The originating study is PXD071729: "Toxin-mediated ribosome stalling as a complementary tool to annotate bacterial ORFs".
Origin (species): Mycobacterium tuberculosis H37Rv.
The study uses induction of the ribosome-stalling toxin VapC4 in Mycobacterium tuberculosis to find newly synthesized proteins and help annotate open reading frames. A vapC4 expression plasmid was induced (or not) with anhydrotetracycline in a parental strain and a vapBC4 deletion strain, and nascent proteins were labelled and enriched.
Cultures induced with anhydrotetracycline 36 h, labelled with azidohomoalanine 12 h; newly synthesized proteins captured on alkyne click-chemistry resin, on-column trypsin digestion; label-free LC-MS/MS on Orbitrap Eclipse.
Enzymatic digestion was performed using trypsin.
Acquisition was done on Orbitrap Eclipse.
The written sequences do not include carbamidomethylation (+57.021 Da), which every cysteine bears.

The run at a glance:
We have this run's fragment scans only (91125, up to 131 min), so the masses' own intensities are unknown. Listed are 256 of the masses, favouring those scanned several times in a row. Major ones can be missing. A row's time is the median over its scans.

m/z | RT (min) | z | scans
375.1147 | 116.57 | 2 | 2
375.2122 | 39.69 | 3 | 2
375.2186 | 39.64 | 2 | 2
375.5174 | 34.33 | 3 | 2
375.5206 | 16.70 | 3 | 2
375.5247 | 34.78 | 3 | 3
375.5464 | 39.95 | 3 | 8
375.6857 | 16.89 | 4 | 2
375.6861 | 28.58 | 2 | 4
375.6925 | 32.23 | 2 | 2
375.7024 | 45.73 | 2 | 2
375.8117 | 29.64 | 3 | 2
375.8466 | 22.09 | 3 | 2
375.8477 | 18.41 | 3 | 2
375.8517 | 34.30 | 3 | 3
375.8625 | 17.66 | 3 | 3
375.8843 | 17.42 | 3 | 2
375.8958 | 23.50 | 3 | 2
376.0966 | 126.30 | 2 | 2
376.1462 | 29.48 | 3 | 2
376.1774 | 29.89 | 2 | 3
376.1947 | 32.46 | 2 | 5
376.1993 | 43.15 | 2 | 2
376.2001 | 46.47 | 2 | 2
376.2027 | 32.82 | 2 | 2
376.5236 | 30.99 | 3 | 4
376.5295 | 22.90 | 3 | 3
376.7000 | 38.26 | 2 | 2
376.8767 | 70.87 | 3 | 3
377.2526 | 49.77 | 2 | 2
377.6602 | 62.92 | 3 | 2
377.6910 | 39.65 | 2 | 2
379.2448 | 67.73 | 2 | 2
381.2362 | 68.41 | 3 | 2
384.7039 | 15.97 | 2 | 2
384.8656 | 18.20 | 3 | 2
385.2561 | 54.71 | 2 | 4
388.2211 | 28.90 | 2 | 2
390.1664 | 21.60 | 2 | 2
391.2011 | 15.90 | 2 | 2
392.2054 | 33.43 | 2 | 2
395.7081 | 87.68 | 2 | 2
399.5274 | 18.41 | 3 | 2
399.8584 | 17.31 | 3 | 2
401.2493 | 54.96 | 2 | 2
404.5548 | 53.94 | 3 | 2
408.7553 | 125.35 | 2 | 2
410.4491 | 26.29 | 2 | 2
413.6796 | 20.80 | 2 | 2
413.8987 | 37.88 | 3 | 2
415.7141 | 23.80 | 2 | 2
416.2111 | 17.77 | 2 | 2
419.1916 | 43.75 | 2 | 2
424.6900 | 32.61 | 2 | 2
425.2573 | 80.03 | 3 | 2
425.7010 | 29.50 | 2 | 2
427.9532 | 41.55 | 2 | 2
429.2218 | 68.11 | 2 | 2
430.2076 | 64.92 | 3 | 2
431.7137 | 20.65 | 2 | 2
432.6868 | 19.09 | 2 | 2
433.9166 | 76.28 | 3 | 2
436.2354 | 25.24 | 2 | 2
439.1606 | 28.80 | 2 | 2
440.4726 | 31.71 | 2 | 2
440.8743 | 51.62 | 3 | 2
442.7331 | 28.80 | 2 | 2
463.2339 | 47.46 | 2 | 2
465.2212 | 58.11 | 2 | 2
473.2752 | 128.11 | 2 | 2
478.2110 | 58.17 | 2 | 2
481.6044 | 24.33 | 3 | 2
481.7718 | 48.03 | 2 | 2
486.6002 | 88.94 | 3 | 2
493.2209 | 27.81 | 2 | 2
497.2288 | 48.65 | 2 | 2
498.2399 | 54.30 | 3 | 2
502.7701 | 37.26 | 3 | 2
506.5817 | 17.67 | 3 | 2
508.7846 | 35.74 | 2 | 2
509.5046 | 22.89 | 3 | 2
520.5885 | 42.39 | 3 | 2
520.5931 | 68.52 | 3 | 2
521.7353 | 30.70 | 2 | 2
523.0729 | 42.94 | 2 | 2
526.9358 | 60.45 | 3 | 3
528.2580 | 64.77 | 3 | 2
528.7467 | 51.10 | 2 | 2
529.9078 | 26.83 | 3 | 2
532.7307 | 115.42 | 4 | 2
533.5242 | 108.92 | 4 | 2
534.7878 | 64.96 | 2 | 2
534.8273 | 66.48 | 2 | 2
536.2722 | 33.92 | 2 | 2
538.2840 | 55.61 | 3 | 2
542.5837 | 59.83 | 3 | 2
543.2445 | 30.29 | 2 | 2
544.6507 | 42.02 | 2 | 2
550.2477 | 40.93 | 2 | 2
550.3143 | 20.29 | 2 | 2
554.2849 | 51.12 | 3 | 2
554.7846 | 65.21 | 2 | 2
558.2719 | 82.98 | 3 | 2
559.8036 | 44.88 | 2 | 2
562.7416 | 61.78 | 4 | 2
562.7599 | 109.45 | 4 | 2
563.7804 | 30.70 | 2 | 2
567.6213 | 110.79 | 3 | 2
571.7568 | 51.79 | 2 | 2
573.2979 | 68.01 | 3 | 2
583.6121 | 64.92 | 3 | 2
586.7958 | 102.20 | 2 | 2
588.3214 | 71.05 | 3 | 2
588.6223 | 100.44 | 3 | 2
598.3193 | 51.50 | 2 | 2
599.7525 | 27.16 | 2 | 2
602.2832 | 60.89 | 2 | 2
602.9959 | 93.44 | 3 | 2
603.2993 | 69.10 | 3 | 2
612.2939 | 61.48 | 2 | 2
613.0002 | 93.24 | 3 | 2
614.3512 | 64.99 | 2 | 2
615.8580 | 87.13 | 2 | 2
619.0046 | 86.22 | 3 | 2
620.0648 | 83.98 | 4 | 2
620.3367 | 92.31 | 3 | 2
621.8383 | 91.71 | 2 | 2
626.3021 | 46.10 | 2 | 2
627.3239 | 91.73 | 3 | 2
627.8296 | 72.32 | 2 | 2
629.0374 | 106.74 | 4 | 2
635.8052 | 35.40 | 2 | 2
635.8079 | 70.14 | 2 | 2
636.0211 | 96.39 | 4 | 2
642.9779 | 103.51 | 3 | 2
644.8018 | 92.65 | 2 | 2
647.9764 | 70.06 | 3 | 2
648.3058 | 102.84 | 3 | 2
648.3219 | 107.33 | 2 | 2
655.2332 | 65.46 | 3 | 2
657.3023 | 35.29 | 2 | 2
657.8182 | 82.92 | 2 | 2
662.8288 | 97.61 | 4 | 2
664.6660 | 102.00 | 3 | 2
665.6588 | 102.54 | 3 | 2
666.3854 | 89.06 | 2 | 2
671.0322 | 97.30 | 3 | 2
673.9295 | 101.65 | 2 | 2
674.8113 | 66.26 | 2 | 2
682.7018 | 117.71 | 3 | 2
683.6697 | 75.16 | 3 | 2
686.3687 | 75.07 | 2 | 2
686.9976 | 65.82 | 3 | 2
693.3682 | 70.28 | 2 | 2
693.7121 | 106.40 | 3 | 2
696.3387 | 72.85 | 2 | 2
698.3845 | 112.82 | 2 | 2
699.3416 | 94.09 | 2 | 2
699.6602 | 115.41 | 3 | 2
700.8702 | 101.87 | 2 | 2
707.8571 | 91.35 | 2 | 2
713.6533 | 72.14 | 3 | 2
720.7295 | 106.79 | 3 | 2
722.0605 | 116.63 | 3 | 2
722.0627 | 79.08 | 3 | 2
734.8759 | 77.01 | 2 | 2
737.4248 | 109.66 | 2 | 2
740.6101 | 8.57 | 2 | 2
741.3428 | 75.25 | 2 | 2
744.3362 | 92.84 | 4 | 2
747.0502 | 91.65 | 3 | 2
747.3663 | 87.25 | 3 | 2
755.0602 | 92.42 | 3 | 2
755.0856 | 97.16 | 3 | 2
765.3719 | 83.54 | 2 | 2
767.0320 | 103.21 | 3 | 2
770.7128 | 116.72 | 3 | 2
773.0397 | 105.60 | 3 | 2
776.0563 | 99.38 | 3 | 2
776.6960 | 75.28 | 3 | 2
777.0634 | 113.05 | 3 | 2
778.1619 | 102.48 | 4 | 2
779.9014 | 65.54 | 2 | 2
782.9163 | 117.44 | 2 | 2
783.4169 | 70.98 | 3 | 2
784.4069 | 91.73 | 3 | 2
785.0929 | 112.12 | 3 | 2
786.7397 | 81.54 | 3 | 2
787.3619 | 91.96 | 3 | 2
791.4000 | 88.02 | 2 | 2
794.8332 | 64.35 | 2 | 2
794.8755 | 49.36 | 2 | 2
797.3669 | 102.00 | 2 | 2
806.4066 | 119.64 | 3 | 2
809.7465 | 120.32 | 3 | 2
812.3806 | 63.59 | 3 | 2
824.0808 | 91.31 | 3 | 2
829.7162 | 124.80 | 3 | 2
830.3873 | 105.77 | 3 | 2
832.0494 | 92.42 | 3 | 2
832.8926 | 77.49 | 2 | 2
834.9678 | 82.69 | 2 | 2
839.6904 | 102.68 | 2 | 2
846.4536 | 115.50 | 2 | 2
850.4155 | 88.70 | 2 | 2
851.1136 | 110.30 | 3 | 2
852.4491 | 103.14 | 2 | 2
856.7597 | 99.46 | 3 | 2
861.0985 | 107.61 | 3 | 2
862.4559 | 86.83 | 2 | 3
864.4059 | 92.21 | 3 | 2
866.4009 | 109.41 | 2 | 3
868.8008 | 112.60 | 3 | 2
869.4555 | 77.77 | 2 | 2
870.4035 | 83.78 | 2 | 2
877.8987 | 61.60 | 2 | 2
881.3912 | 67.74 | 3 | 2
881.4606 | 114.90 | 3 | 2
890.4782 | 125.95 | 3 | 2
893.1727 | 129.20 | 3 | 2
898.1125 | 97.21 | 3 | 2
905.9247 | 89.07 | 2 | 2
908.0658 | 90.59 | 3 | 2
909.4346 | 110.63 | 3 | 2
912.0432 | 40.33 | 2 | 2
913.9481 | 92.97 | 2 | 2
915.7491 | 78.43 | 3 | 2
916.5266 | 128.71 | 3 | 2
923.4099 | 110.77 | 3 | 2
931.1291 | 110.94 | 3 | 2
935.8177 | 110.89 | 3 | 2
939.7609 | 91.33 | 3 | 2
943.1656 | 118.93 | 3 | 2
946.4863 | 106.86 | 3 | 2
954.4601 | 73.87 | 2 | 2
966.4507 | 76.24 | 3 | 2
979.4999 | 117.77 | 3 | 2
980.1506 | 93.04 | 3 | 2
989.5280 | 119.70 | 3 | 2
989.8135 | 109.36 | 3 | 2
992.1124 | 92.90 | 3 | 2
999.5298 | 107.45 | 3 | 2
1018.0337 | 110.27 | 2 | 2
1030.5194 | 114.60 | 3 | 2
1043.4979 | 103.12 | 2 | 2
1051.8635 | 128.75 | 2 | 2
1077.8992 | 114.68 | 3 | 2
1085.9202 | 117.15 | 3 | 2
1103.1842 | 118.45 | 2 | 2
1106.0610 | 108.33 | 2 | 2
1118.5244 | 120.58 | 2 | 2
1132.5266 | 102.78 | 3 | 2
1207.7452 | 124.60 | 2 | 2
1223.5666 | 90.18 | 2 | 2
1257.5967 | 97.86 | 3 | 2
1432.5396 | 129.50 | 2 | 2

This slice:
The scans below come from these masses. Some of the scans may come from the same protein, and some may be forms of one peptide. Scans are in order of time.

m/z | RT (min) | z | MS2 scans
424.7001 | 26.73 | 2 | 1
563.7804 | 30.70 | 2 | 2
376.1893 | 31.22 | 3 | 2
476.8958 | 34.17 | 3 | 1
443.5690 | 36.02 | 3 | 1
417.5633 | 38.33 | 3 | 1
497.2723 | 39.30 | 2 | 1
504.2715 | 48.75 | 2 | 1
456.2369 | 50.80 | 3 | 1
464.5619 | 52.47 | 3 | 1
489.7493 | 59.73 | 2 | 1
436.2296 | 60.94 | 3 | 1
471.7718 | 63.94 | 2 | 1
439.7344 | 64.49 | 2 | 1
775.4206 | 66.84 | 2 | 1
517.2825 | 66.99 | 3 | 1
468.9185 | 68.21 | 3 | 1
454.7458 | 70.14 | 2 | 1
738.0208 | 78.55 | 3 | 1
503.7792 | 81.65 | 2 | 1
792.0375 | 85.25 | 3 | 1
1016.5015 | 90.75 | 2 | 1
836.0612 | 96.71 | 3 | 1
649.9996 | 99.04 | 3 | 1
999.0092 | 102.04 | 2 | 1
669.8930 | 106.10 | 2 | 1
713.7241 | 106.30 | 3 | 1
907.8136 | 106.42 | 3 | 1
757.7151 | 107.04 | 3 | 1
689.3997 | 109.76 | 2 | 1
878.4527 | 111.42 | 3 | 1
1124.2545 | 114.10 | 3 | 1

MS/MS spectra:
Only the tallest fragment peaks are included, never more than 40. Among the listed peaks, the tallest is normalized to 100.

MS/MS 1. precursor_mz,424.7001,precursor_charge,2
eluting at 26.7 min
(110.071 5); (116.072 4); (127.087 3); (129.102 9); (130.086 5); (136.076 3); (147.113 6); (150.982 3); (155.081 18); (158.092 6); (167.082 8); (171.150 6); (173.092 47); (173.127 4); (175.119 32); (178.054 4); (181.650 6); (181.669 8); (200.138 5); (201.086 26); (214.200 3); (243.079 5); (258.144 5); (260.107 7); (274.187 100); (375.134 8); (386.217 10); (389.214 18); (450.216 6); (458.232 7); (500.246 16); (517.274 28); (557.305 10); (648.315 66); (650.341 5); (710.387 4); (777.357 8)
First choice: AEMQDVR (99%)
Source protein: Possible acyltransferase (Rv3814c, O07809)
Fragment assignments: 158.092 is y1-17 | 173.092 is a2 | 175.119 is y1 | 201.086 is b2 | 260.107 is int. MQ | 274.187 is y2 | 375.134 is int. MQD | 389.214 is y3 | 500.246 is y4-17 | 517.274 is y4 | 648.315 is y5 | 777.357 is y6

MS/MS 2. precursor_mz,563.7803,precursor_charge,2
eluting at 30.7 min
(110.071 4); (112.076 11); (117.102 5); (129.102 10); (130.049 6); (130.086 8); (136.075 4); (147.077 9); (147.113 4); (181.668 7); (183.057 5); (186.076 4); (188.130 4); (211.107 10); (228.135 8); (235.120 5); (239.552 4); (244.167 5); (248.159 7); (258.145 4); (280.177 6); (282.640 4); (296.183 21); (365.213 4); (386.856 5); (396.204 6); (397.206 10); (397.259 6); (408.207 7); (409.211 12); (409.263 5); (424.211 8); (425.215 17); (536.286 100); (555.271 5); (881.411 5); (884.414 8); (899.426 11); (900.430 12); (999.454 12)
First choice: VQEEYPHPK (90%)
Source protein: Possible acyltransferase (Rv3814c, O07809)
Fragment assignments: 110.071 is H immonium | 129.102 is y1-18 | 130.086 is y1-17 | 136.075 is Y immonium | 147.113 is y1 | 211.107 is b2-17 | 228.135 is b2 | 244.167 is y2 | 555.271 is parent-17(2+) | 881.411 is y7-18 | 899.426 is y7 | 900.430 is y7 13C

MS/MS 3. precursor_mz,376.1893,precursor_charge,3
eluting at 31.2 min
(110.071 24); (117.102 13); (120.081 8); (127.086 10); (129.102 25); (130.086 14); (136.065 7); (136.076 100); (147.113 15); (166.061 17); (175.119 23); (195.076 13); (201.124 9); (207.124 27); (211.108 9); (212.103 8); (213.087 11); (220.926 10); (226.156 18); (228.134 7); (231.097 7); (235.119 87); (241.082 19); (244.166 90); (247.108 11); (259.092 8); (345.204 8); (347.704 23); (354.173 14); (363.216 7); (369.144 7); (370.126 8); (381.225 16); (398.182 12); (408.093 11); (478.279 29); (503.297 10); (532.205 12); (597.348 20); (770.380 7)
The same neutral mass as scan 2, in a different charge state. Shared peaks include scan 2's b2, y1 and y2.
First choice: VQEEYPHPK (99%)
Source protein: Possible acyltransferase (Rv3814c, O07809)
Fragment assignments: 110.071 is H immonium | 129.102 is y1-18 | 130.086 is y1-17 | 136.076 is Y immonium | 147.113 is y1 | 207.124 is int. PH-28 | 211.108 is b2-17 | 226.156 is y2-18 | 228.134 is b2 | 231.097 is int. EE-28 | 235.119 is int. PH | 241.082 is int. EE-18 | 244.166 is y2 | 259.092 is int. EE | 363.216 is y3-18 | 381.225 is y3 | 398.182 is int. YPH | 478.279 is y4 | 770.380 is y6

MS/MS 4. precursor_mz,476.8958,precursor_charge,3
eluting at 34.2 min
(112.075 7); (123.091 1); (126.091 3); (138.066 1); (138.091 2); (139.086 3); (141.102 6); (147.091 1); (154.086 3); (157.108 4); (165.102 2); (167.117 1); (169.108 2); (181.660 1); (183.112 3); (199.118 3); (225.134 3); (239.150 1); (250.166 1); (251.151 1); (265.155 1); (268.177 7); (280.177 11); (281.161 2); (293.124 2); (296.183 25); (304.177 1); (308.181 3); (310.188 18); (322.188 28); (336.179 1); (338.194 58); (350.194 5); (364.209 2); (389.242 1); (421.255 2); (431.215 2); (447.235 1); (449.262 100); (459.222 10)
First choice: HPTTDSLTESANR (60%) or anything else (40%)
Source protein: Conserved protein (Rv0831c, O53842), if the peptide is right
Fragment assignments: 157.108 is y1-18 | 447.235 is y4

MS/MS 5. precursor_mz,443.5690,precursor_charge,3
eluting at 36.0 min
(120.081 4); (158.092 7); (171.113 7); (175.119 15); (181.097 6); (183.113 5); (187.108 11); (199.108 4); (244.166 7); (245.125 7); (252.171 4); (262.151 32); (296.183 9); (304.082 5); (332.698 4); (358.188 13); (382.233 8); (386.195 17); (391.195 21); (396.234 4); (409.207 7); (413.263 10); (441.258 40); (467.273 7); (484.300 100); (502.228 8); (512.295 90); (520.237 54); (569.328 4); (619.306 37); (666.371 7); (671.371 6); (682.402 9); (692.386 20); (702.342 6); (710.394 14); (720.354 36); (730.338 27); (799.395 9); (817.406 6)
First choice: RLGGGAPTVEESR (99%)
Source protein: Possible acyltransferase (Rv3814c, O07809)
Fragment assignments: 158.092 is y1-17 | 171.113 is int. LG | 175.119 is y1 | 181.097 is int. PT-18 | 199.108 is int. PT | 245.125 is y2-17 | 262.151 is y2 | 391.195 is y3 | 396.234 is b9-18(2+) | 409.207 is y7(2+) | 413.263 is a5 | 441.258 is b5 | 484.300 is a6 | 502.228 is y4-18 | 512.295 is b6 | 520.237 is y4 | 619.306 is y5 | 682.402 is a8 | 692.386 is b8-18 | 702.342 is y6-18 | 710.394 is b8 | 720.354 is y6 | 799.395 is y7-18 | 817.406 is y7

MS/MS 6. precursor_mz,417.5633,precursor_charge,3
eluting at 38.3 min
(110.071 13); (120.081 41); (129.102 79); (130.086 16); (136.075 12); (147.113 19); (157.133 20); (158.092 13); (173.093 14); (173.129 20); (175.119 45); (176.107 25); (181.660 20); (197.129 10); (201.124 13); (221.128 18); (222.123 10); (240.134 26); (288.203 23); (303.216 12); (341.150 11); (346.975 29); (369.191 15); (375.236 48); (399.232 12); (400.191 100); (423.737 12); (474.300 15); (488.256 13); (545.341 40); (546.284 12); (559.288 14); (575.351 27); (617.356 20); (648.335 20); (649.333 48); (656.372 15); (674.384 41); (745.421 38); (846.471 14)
First choice: EKFTAEELRK (99%)
Source protein: Heparin-binding hemagglutinin (hbhA, P9WIP9)
Fragment assignments: 120.081 is F immonium | 129.102 is y1-18 | 130.086 is y1-17 | 147.113 is y1 | 240.134 is b2-18 | 303.216 is y2 | 423.737 is y7(2+) | 488.256 is b4-18 | 545.341 is y4 | 559.288 is b5-18 | 656.372 is y5-18 | 674.384 is y5 | 745.421 is y6 | 846.471 is y7

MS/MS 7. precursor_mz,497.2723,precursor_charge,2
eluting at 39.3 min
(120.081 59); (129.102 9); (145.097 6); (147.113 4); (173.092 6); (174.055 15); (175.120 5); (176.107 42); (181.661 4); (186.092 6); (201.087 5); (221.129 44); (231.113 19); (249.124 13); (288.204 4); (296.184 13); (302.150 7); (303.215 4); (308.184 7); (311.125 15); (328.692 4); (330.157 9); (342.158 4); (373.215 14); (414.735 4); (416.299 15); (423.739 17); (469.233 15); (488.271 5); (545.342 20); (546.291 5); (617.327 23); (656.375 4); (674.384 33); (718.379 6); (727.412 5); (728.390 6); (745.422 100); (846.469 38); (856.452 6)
Against scan 6, this peptide measures about 257.14 Da lighter. Recurring here: that scan's y1, y2, y4, y5, y6, y7 and y7(2+).
First choice: FTAEELRK (99%)
Source protein: Heparin-binding hemagglutinin (hbhA, P9WIP9)
Fragment assignments: 120.081 is F immonium | 129.102 is y1-18 | 145.097 is int. TA-28 | 147.113 is y1 | 173.092 is int. TA | 201.087 is int. AE | 221.129 is a2 | 231.113 is b2-18 | 249.124 is b2 | 302.150 is b3-18 | 303.215 is y2 | 328.692 is y5-18(2+) | 373.215 is y6(2+) | 414.735 is y7-18(2+) | 416.299 is y3 | 423.739 is y7(2+) | 488.271 is parent-18(2+) | 545.342 is y4 | 656.375 is y5-18 | 674.384 is y5 | 727.412 is y6-18 | 728.390 is y6-17 | 745.422 is y6 | 846.469 is y7

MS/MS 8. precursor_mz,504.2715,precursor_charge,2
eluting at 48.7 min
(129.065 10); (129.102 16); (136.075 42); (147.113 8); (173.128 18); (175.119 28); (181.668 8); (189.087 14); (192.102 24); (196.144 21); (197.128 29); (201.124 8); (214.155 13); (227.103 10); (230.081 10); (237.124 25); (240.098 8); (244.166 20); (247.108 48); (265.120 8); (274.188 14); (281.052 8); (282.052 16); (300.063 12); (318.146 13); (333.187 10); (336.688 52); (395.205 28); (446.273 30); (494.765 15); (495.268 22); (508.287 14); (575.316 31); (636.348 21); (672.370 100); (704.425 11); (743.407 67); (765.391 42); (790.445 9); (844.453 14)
First choice: QIEQLGYR as its M+1 isotope (99%)
Source protein: Probable metallo-hydrolase Rv2300c (Rv2300c, P9WLD7)
Fragment assignments: 136.075 is Y immonium | 175.119 is y1 | 214.155 is a2 | 395.205 is y3 | 494.765 is parent-18(2+) | 495.268 is parent-18(2+) 13C | 508.287 is y4 | 636.348 is y5 | 765.391 is y6

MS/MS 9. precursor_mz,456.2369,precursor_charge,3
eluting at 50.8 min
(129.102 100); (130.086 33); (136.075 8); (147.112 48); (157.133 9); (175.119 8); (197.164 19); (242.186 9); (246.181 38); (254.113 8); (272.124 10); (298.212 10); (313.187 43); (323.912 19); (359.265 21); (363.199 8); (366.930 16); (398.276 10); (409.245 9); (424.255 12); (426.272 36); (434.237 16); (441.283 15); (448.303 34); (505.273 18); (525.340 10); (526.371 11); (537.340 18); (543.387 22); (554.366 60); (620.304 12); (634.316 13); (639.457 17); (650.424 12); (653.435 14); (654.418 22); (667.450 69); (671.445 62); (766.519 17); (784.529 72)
First choice: KAAEGYLEAATSR (90%)
Source protein: Heparin-binding hemagglutinin (hbhA, P9WIP9)
Fragment assignments: 136.075 is Y immonium | 175.119 is y1 | 363.199 is y3 | 434.237 is y4 | 505.273 is y5 | 620.304 is b6 | 634.316 is y6

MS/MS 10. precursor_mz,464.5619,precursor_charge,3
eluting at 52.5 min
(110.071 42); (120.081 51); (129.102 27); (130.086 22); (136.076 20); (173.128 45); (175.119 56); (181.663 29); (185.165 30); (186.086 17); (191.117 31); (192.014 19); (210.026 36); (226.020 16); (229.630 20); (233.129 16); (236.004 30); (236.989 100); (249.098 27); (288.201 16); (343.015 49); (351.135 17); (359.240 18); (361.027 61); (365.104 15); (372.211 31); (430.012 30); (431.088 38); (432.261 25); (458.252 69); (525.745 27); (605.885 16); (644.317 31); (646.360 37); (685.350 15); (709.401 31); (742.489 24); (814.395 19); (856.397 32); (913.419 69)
First choice: LVEHGPDGEPWR (99%)
Source protein: Probable metallo-hydrolase Rv2300c (Rv2300c, P9WLD7)
Fragment assignments: 110.071 is H immonium | 175.119 is y1 | 185.165 is a2 | 229.630 is y3(2+) | 458.252 is y3 | 525.745 is y9(2+) | 644.317 is y5 | 856.397 is y7 | 913.419 is y8

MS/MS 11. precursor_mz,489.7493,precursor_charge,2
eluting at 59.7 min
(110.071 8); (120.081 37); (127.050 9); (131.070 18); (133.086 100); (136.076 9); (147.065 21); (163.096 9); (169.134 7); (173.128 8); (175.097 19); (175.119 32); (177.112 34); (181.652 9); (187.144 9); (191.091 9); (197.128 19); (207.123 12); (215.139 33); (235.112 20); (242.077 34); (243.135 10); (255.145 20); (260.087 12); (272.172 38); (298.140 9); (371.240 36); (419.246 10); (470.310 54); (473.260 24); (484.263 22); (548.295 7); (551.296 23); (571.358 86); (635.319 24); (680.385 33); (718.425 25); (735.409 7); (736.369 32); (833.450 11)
First choice: EITSELMR (99%)
Source protein: Probable membrane protein (Rv1920, O53962)
Fragment assignments: 175.119 is y1 | 215.139 is a2 | 243.135 is b2 | 419.246 is y3 | 635.319 is y5 | 736.369 is y6
Likely interfering peptide: GSDFTVVPR, charge 2, m/z 489.26; its peaks: 260.087 is b3 | 272.172 is y2 | 371.240 is y3 | 470.310 is y4 | 571.358 is y5 | 718.425 is y6 | 833.450 is y7

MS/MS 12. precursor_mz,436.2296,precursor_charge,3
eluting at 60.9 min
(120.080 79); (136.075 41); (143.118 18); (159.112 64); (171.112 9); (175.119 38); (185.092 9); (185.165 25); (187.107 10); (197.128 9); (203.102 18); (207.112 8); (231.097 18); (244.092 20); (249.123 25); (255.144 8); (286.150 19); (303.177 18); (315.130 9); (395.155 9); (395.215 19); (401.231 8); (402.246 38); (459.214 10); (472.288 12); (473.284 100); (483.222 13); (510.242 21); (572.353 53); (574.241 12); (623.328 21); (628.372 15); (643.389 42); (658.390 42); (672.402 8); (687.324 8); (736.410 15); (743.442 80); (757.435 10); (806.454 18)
First choice: SVGADAYAVAVQR (99%)
Source protein: Possible acyltransferase (Rv3814c, O07809)
Fragment assignments: 136.075 is Y immonium | 143.118 is int. AV-28 | 159.112 is a2 | 171.112 is int. AV | 175.119 is y1 | 187.107 is b2 | 244.092 is int. GAD | 286.150 is y2-17 | 303.177 is y2 | 315.130 is int. GADA | 395.215 is y7-17(2+) | 402.246 is y3 | 473.284 is y4 | 483.222 is b6-18 | 572.353 is y5 | 643.389 is y6 | 806.454 is y7

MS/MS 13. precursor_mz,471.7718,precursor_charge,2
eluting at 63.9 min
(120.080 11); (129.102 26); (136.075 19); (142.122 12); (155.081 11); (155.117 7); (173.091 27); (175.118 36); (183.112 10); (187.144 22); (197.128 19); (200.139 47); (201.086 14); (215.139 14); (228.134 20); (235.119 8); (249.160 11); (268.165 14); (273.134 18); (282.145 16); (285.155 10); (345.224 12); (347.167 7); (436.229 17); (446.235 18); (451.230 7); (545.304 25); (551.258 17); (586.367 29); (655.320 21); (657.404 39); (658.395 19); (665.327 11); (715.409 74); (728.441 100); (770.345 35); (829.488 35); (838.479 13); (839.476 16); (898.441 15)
First choice: NLGLVVGDR (99%)
Source protein: HTH-type transcriptional regulator NmtR (nmtR, O69711)
Fragment assignments: 175.118 is y1 | 200.139 is a2 | 228.134 is b2 | 285.155 is b3 | 347.167 is y3 | 446.235 is y4 | 545.304 is y5 | 715.409 is y7
Likely interfering peptide: LTAALQGLR, charge 2, m/z 471.79; its peaks: 215.139 is b2 | 345.224 is y3 | 586.367 is y5 | 657.404 is y6 | 728.441 is y7 | 829.488 is y8

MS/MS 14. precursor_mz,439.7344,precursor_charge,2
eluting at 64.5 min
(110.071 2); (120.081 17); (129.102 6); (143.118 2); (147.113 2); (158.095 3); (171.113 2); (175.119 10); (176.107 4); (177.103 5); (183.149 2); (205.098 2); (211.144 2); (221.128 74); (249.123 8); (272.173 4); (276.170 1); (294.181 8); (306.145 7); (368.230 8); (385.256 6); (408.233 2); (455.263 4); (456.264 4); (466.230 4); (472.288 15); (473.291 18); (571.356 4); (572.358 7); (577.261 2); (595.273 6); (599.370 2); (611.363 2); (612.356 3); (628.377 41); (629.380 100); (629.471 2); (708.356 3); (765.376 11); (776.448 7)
First choice: LGIEGDFK (90%)
Source protein: Acetylglutamate kinase (argB, P9WQ01)
Fragment assignments: 120.081 is F immonium | 129.102 is y1-18 | 143.118 is a2 | 147.113 is y1 | 171.113 is b2 | 276.170 is y2-18 | 294.181 is y2 | 466.230 is y4 | 577.261 is y5-18 | 595.273 is y5 | 708.356 is y6 | 765.376 is y7

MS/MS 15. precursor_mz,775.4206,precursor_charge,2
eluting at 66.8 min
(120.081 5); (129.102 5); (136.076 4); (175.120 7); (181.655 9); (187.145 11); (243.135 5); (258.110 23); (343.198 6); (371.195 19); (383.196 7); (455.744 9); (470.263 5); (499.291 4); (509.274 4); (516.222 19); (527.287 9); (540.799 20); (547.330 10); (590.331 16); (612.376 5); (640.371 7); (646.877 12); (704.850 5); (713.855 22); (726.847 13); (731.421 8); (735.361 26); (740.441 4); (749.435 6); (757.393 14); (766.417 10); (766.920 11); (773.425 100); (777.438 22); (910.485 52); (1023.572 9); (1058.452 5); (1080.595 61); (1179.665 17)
First choice: AGELVGLHPEATISR (99%)
Source protein: Possible acyltransferase (Rv3814c, O07809)
Fragment assignments: 175.120 is y1 | 243.135 is int. EL | 258.110 is b3 | 371.195 is b4 | 455.744 is y8(2+) | 470.263 is b5 | 499.291 is a6 | 509.274 is b6-18 | 527.287 is b6 | 540.799 is y10(2+) | 547.330 is y5 | 590.331 is y11(2+) | 612.376 is a7 | 640.371 is b7 | 646.877 is y12(2+) | 749.435 is a8 | 766.417 is parent-18(2+) | 766.920 is parent-17(2+) | 773.425 is y7 | 777.438 is b8 | 910.485 is y8 | 1023.572 is y9 | 1080.595 is y10 | 1179.665 is y11

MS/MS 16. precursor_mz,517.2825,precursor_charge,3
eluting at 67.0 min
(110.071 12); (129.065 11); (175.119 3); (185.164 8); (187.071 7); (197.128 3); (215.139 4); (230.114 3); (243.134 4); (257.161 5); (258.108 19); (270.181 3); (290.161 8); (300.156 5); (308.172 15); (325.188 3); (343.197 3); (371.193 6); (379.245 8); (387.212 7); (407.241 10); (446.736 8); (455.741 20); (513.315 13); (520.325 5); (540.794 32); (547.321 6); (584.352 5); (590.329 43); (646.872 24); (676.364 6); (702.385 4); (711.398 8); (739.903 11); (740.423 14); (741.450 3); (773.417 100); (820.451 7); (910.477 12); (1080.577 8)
Same neutral mass as scan 15, in a different charge state and at about the same time. Recurring here: that scan's y5, y7, y8, y8(2+), y10, y10(2+), y11(2+) and y12(2+).
First choice: AGELVGLHPEATISR (99%)
Source protein: Possible acyltransferase (Rv3814c, O07809)
Fragment assignments: 110.071 is H immonium | 129.065 is b2 | 175.119 is y1 | 187.071 is int. GE | 197.128 is int. TI-18 | 215.139 is int. TI | 230.114 is a3 | 243.134 is int. EL | 258.108 is b3 | 270.181 is int. LVG | 300.156 is int. GEL | 308.172 is int. GLH | 343.197 is a4 | 371.193 is b4 | 387.212 is y7(2+) | 407.241 is int. VGLH | 446.736 is y8-18(2+) | 455.741 is y8(2+) | 540.794 is y10(2+) | 547.321 is y5 | 590.329 is y11(2+) | 646.872 is y12(2+) | 676.364 is y6 | 702.385 is y13-18(2+) | 711.398 is y13(2+) | 739.903 is y14(2+) | 773.417 is y7 | 910.477 is y8 | 1080.577 is y10

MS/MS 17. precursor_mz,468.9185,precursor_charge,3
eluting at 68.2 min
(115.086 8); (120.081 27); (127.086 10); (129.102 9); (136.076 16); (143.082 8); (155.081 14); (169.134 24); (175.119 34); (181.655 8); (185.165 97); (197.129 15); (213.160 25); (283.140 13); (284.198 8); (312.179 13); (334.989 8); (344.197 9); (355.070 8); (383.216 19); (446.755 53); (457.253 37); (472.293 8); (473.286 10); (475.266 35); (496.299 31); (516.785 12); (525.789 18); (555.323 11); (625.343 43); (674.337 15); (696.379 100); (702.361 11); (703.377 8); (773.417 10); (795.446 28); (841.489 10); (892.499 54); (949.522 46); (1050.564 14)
First choice: RGELVM(+15.99)VFPGGAR (90%)
Source protein: Probable membrane protein (Rv1920, O53962)
Fragment assignments: 120.081 is F immonium | 175.119 is y1 | 457.253 is y5 | 555.323 is b5 | 702.361 is b6 | 703.377 is y7
Likely interfering peptide: VIAATGPVAELAHR, charge 3, m/z 468.94; its peaks: 213.160 is b2 | 284.198 is b3 | 312.179 is y2 | 383.216 is y3 | 496.299 is y4 | 625.343 is y5 | 696.379 is y6 | 795.446 is y7 | 892.499 is y8 | 949.522 is y9 | 1050.564 is y10

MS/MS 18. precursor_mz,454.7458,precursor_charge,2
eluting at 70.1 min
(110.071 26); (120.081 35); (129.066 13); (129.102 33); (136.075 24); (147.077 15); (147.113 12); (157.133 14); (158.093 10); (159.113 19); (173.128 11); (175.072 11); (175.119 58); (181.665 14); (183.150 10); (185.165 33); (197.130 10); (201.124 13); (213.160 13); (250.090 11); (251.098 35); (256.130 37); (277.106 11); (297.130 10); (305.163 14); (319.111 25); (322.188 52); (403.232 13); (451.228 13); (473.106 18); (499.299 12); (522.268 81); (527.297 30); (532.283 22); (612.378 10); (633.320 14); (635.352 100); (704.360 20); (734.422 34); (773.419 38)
First choice: SSVLAEFR (99%)
Source protein: Probable integral membrane protein (Rv1140, O06540)
Fragment assignments: 120.081 is F immonium | 147.077 is a2 | 158.093 is y1-17 | 175.072 is b2 | 175.119 is y1 | 185.165 is int. VL-28 | 213.160 is int. VL | 256.130 is b3-18 | 305.163 is y2-17 | 322.188 is y2 | 451.228 is y3 | 522.268 is y4 | 635.352 is y5 | 734.422 is y6

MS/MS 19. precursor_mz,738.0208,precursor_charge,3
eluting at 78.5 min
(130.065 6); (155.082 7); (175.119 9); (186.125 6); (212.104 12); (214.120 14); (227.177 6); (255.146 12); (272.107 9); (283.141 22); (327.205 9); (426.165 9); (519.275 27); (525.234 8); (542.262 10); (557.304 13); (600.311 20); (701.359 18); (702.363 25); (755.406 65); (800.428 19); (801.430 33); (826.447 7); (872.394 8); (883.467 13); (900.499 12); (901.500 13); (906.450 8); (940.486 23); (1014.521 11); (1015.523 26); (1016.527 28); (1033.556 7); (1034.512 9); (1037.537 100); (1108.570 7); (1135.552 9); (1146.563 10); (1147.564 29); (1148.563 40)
First choice: QAQDVSWGMTAPGGAPTPVADR (90%)
Source protein: Conserved protein (Rv0831c, O53842)
Fragment assignments: 155.082 is int. PG | 175.119 is y1 | 212.104 is int. PGG | 283.141 is int. APGG | 426.165 is b4-17 | 519.275 is y11(2+) | 525.234 is b5-17 | 542.262 is b5 | 557.304 is y5 | 755.406 is y7 | 826.447 is y8 | 872.394 is b8 | 883.467 is y9 | 940.486 is y10 | 1037.537 is y11 | 1108.570 is y12

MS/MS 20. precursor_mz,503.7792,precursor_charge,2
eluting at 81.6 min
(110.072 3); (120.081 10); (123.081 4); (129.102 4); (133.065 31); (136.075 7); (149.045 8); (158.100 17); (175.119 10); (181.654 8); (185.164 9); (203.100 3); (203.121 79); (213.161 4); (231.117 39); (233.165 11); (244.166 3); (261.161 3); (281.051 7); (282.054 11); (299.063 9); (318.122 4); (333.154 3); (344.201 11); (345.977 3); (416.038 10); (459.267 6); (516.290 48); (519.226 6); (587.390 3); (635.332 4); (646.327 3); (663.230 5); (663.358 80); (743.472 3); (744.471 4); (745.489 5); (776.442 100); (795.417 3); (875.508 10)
First choice: MVLFGQVGR (99%)
Source protein: Acetylglutamate kinase (argB, P9WQ01)
Fragment assignments: 120.081 is F immonium | 175.119 is y1 | 185.164 is int. VL-28 | 203.121 is a2 | 213.161 is int. VL | 231.117 is b2 | 233.165 is int. LF-28 | 261.161 is int. LF | 333.154 is int. FGQ | 344.201 is b3 | 459.267 is y4 | 516.290 is y5 | 646.327 is y6-17 | 663.358 is y6 | 776.442 is y7 | 875.508 is y8

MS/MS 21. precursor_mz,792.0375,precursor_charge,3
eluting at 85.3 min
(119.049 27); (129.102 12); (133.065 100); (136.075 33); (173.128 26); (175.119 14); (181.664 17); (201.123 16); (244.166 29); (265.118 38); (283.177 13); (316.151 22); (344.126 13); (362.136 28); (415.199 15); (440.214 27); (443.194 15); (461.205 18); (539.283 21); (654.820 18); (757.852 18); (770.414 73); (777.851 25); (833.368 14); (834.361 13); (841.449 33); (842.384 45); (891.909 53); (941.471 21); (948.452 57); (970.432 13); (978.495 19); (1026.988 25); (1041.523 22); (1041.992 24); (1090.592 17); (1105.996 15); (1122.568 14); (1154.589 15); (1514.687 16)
First choice: EYSVLVEMDADGSHAPEQLQR (99%)
Source protein: Bifunctional apolipoprotein N-acyltransferase/polyprenol monophosphomannose synthase (ppm1, O53493)
Fragment assignments: 136.075 is Y immonium | 175.119 is y1 | 265.118 is a2 | 362.136 is b3-18 | 461.205 is b4-18 | 654.820 is y12(2+) | 770.414 is y6 | 777.851 is y14(2+) | 833.368 is y15-18(2+) | 841.449 is y7 | 842.384 is y15(2+) | 891.909 is y16(2+) | 948.452 is y17(2+) | 1122.568 is y10

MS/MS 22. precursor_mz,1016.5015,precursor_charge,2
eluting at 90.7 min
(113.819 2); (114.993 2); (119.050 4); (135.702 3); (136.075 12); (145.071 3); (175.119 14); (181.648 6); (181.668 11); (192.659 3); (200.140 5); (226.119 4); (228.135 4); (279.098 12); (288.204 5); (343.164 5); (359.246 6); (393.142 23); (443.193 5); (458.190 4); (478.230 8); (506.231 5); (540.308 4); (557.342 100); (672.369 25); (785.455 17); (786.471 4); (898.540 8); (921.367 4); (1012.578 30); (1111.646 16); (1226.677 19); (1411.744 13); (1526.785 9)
First choice: YDNIDGQDVNIIDPTAIR (99%)
Source protein: Possible conserved protein CpsA (cpsA, O06347)
Fragment assignments: 136.075 is Y immonium | 175.119 is y1 | 200.140 is int. NI-28 | 228.135 is int. NI | 279.098 is b2 | 288.204 is y2 | 343.164 is int. DNI | 359.246 is y3 | 393.142 is b3 | 458.190 is int. DNID | 478.230 is a4 | 506.231 is b4 | 557.342 is y5 | 672.369 is y6 | 785.455 is y7 | 898.540 is y8 | 921.367 is b8 | 1012.578 is y9 | 1111.646 is y10 | 1226.677 is y11 | 1411.744 is y13 | 1526.785 is y14

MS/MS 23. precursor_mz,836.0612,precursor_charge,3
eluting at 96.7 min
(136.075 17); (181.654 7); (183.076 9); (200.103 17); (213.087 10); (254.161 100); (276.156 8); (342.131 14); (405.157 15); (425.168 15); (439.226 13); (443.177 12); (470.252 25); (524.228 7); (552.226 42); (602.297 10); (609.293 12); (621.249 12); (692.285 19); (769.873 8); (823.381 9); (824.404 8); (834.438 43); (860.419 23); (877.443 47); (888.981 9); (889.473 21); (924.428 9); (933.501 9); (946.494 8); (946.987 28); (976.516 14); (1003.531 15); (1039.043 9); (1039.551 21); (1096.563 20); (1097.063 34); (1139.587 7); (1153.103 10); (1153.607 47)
First choice: no reliable match

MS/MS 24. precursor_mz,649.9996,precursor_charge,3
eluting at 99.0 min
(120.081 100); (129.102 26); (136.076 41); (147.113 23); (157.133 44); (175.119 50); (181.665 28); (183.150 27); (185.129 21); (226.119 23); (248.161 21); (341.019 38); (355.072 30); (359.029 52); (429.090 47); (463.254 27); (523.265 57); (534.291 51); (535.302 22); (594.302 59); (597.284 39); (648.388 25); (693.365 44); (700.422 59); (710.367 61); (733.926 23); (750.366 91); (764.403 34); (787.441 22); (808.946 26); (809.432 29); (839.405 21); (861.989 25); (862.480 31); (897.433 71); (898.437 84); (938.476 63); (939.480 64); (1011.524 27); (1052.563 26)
First choice: VTHCVLVELFTDAGTGTK (99%)
Source protein: Acetylglutamate kinase (argB, P9WQ01)
Fragment assignments: 120.081 is F immonium | 129.102 is y1-18 | 147.113 is y1 | 248.161 is y2 | 463.254 is y5 | 534.291 is y6 | 597.284 is b5 | 710.367 is b6 | 750.366 is y8 | 809.432 is b7 | 897.433 is y9 | 938.476 is b8 | 939.480 is b8 13C

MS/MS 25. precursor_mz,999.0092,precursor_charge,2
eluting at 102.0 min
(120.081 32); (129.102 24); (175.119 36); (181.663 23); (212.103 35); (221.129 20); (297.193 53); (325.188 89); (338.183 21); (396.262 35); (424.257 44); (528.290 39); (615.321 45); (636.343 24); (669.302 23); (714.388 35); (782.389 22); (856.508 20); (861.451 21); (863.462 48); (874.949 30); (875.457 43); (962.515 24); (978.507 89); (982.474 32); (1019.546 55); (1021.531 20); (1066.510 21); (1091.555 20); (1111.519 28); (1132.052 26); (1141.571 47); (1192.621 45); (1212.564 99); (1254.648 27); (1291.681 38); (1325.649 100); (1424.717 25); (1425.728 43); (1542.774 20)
First choice: FTPGGLVLTEW(+31.99)QGAAVYR (90%)
Source protein: Conserved protein (Rv0831c, O53842)
Fragment assignments: 120.081 is F immonium | 175.119 is y1 | 212.103 is int. PGG | 221.129 is a2 | 325.188 is int. PGGL | 338.183 is y2 | 424.257 is int. PGGLV | 636.343 is y6 | 874.949 is y16(2+) | 875.457 is y16(2+) 13C | 982.474 is y8 | 1111.519 is y9 | 1212.564 is y10 | 1325.649 is y11 | 1424.717 is y12 | 1425.728 is y12 13C

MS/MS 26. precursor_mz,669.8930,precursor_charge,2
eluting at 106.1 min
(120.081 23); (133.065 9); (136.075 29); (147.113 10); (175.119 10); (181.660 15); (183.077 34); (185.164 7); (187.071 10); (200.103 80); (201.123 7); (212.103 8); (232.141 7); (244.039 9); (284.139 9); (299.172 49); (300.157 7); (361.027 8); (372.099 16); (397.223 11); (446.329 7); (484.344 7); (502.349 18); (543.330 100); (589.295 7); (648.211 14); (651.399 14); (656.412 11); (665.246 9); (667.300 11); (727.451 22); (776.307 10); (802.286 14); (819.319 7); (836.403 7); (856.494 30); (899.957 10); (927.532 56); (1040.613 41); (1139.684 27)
First choice: AQVLAEALPWLK (99%)
Source protein: Acetylglutamate kinase (argB, P9WQ01)
Fragment assignments: 147.113 is y1 | 183.077 is b2-17 | 200.103 is b2 | 284.139 is int. PW | 299.172 is b3 | 397.223 is int. LPW | 543.330 is y4 | 656.412 is y5 | 727.451 is y6 | 856.494 is y7 | 927.532 is y8 | 1040.613 is y9 | 1139.684 is y10

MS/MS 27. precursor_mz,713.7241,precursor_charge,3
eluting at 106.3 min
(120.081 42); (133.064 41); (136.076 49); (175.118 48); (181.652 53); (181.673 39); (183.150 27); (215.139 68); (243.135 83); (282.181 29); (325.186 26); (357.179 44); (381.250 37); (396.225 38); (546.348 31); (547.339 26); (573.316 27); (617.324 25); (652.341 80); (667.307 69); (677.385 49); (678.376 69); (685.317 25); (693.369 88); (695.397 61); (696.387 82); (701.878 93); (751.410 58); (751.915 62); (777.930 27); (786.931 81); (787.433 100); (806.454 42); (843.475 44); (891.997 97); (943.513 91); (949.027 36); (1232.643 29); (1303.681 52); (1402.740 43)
First choice: IENPLAVVATSTHLGAATAFR (99%)
Source protein: Probable sulfate-binding lipoprotein SubI (subI, P71744)
Fragment assignments: 120.081 is F immonium | 175.118 is y1 | 215.139 is a2 | 243.135 is b2 | 282.181 is int. PLA | 325.186 is int. NPL | 357.179 is b3 | 381.250 is int. PLAV | 396.225 is int. NPLA | 652.341 is y13(2+) | 693.369 is y7 | 701.878 is y14(2+) | 751.410 is y15(2+) | 751.915 is y15(2+) 13C | 777.930 is y16-18(2+) | 786.931 is y16(2+) | 787.433 is y16(2+) 13C | 806.454 is y8 | 843.475 is y17(2+) | 891.997 is y18(2+) | 943.513 is y9 | 949.027 is y19(2+) | 1232.643 is y12 | 1303.681 is y13 | 1402.740 is y14

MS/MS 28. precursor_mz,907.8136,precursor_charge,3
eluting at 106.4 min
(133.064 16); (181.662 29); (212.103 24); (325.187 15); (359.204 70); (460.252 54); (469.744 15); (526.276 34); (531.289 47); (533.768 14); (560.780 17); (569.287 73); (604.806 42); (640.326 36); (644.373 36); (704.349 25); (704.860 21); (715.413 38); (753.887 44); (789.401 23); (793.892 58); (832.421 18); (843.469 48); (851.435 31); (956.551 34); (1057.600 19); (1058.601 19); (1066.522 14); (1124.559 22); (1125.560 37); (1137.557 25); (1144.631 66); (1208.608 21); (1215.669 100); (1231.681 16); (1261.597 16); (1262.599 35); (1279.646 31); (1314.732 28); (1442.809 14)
First choice: NRPSAPLDSQAAAQVASTLQALATPSR (99%)
Source protein: HTH-type transcriptional regulator NmtR (nmtR, O69711)
Fragment assignments: 359.204 is y3 | 460.252 is y4 | 469.744 is b9(2+) | 526.276 is b5 | 531.289 is y5 | 533.768 is b10(2+) | 560.780 is b11-17(2+) | 569.287 is b11(2+) | 604.806 is b12(2+) | 640.326 is b13(2+) | 644.373 is y6 | 704.349 is b14(2+) | 715.413 is y7 | 753.887 is b15(2+) | 789.401 is b16(2+) | 843.469 is y8 | 851.435 is b8 | 956.551 is y9 | 1057.600 is y10 | 1058.601 is y10 13C | 1066.522 is b10 | 1137.557 is b11 | 1144.631 is y11 | 1208.608 is b12 | 1215.669 is y12 | 1262.599 is b13-17 | 1279.646 is b13 | 1314.732 is y13 | 1442.809 is y14

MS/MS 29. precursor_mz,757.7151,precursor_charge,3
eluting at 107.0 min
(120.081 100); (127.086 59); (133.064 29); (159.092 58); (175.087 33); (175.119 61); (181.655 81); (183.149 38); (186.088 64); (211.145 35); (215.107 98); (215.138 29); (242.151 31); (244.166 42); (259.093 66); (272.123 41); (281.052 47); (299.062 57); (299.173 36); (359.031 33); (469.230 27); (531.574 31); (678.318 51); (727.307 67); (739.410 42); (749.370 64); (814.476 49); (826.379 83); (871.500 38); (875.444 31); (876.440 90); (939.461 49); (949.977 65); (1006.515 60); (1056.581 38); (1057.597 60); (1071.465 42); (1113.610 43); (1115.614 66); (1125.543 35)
First choice: unassigned

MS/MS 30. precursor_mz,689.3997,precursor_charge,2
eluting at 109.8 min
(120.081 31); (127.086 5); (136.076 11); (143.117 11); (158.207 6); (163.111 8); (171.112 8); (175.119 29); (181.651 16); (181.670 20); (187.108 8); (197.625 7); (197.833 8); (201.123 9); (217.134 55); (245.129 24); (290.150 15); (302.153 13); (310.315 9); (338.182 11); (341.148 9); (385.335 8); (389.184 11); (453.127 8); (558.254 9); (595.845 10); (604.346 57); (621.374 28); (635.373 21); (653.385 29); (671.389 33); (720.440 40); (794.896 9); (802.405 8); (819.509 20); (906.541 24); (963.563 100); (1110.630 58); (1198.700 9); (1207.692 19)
First choice: GIPFGSVVTFVVR (99%)
Source protein: Probable sulfate-binding lipoprotein SubI (subI, P71744)
Fragment assignments: 120.081 is F immonium | 143.117 is a2 | 171.112 is b2 | 175.119 is y1 | 187.108 is int. SV | 201.123 is int. VT | 217.134 is int. PF-28 | 245.129 is int. PF | 302.153 is int. PFG | 389.184 is int. PFGS | 604.346 is y11(2+) | 621.374 is y5 | 720.440 is y6 | 819.509 is y7 | 906.541 is y8 | 963.563 is y9 | 1110.630 is y10 | 1207.692 is y11

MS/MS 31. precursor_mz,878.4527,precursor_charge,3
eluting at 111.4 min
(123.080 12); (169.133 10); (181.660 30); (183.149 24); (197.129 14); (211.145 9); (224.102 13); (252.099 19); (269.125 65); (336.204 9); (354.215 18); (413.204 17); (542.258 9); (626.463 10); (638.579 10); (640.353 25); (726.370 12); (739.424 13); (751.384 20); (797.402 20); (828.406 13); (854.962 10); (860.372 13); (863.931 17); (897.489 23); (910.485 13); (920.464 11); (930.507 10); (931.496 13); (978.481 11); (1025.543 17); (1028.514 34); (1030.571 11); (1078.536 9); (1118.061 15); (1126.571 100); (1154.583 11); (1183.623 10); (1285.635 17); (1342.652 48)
First choice: NGPLPVTDLAEAIGMEQSAVSHQLR (99%)
Source protein: HTH-type transcriptional regulator NmtR (nmtR, O69711)
Fragment assignments: 169.133 is int. PV-28 | 183.149 is int. PL-28 | 197.129 is int. PV | 211.145 is int. PL | 252.099 is b3-17 | 269.125 is b3 | 413.204 is int. PVTD | 640.353 is y5 | 739.424 is y6 | 828.406 is y15(2+) | 863.931 is y16(2+) | 897.489 is y8 | 920.464 is y17(2+) | 1025.543 is y9 | 1028.514 is y19(2+) | 1118.061 is y21-17(2+) | 1126.571 is y21(2+) | 1154.583 is y10 | 1285.635 is y11 | 1342.652 is y12

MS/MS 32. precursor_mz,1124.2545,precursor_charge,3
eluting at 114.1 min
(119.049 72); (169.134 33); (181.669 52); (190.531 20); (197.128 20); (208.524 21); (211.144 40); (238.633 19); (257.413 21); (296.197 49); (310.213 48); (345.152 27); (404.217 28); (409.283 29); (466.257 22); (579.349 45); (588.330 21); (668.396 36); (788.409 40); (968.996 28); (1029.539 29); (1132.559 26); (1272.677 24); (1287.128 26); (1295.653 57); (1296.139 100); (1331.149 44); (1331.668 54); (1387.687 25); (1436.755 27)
First choice: IPVVSTLAPDADGVVHNINADTAAAAVAEALGAEK (90%)
Source protein: Acetylglutamate kinase (argB, P9WQ01)
Fragment assignments: 169.134 is int. PV-28 | 197.128 is int. PV | 211.144 is b2 | 296.197 is int. PVV | 310.213 is b3 | 404.217 is y4 | 409.283 is b4 | 579.349 is b6-18 | 588.330 is y6 | 788.409 is y8 | 968.996 is y20(2+) | 1029.539 is y11 | 1272.677 is y14 | 1287.128 is y27-17(2+) | 1295.653 is y27(2+) | 1331.149 is y28(2+) | 1387.687 is y15

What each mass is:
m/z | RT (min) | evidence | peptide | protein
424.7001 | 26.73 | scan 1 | AEMQDVR | Possible acyltransferase (O07809)
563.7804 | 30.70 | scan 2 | VQEEYPHPK | Possible acyltransferase (O07809)
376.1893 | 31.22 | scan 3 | VQEEYPHPK | Possible acyltransferase (O07809)
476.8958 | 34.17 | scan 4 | HPTTDSLTESANR (uncertain) | Conserved protein (O53842), if the peptide is right
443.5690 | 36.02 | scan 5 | RLGGGAPTVEESR | Possible acyltransferase (O07809)
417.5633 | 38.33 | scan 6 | EKFTAEELRK | hbhA
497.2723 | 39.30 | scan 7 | FTAEELRK | hbhA
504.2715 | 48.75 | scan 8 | QIEQLGYR as its M+1 isotope | Rv2300c
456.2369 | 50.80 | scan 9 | KAAEGYLEAATSR | hbhA
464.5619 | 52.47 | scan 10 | LVEHGPDGEPWR | Rv2300c
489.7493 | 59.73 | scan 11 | EITSELMR | Probable membrane protein (O53962)
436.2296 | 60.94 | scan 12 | SVGADAYAVAVQR | Possible acyltransferase (O07809)
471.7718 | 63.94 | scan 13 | NLGLVVGDR | nmtR
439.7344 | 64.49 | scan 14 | LGIEGDFK | argB
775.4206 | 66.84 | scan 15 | AGELVGLHPEATISR | Possible acyltransferase (O07809)
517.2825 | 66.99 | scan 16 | AGELVGLHPEATISR | Possible acyltransferase (O07809)
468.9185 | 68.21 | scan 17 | RGELVM(+15.99)VFPGGAR | Probable membrane protein (O53962)
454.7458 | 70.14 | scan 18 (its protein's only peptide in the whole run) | SSVLAEFR | Probable integral membrane protein (O06540) (rests on one peptide)
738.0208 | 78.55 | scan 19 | QAQDVSWGMTAPGGAPTPVADR | Conserved protein (O53842)
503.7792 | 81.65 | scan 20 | MVLFGQVGR | argB
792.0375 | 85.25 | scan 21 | EYSVLVEMDADGSHAPEQLQR | ppm1
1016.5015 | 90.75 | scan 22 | YDNIDGQDVNIIDPTAIR | cpsA
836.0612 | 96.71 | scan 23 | no label | -
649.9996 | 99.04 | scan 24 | VTHCVLVELFTDAGTGTK | argB
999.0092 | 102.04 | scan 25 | FTPGGLVLTEW(+31.99)QGAAVYR | Conserved protein (O53842)
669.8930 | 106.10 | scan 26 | AQVLAEALPWLK | argB
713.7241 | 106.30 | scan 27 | IENPLAVVATSTHLGAATAFR | subI
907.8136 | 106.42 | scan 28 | NRPSAPLDSQAAAQVASTLQALATPSR | nmtR
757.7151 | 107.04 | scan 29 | no label | -
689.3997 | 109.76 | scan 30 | GIPFGSVVTFVVR | subI
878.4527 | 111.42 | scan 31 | NGPLPVTDLAEAIGMEQSAVSHQLR | nmtR
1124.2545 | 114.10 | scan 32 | IPVVSTLAPDADGVVHNINADTAAAAVAEALGAEK | argB

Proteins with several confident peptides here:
- Scans 1, 2, 3, 5, 12, 15 and 16: 5 peptides of Possible acyltransferase (Rv3814c, O07809). These scans cover residues 70-76, 93-105, 108-122, 203-211 and 219-231 of its 261 residues.
- Scans 6, 7 and 9: 3 peptides of Heparin-binding hemagglutinin (hbhA, P9WIP9). These scans cover residues 73-94 of its 199 residues.
- Scans 8 and 10: 2 peptides of Probable metallo-hydrolase Rv2300c (Rv2300c, P9WLD7). These scans cover residues 119-126 and 187-198 of its 310 residues.
- Scans 11 and 17: 2 peptides of Probable membrane protein (Rv1920, O53962). These scans cover residues 117-137 of its 287 residues.
- Scans 13, 28 and 31: 3 peptides of HTH-type transcriptional regulator NmtR (nmtR, O69711). These scans cover residues 9-35, 44-68 and 72-80 of its 120 residues.
- Scans 14, 20, 24, 26 and 32: 5 peptides of Acetylglutamate kinase (argB, P9WQ01). These scans cover residues 13-24, 80-87, 103-111, 174-208 and 273-290 of its 294 residues.
- Scans 19 and 25: 2 peptides of Conserved protein (Rv0831c, O53842). These scans cover residues 52-73 and 163-180 of its 271 residues. Scan 4 may belong here too.
- Scans 27 and 30: 2 peptides of Probable sulfate-binding lipoprotein SubI (subI, P71744). These scans cover residues 139-151 and 265-285 of its 356 residues.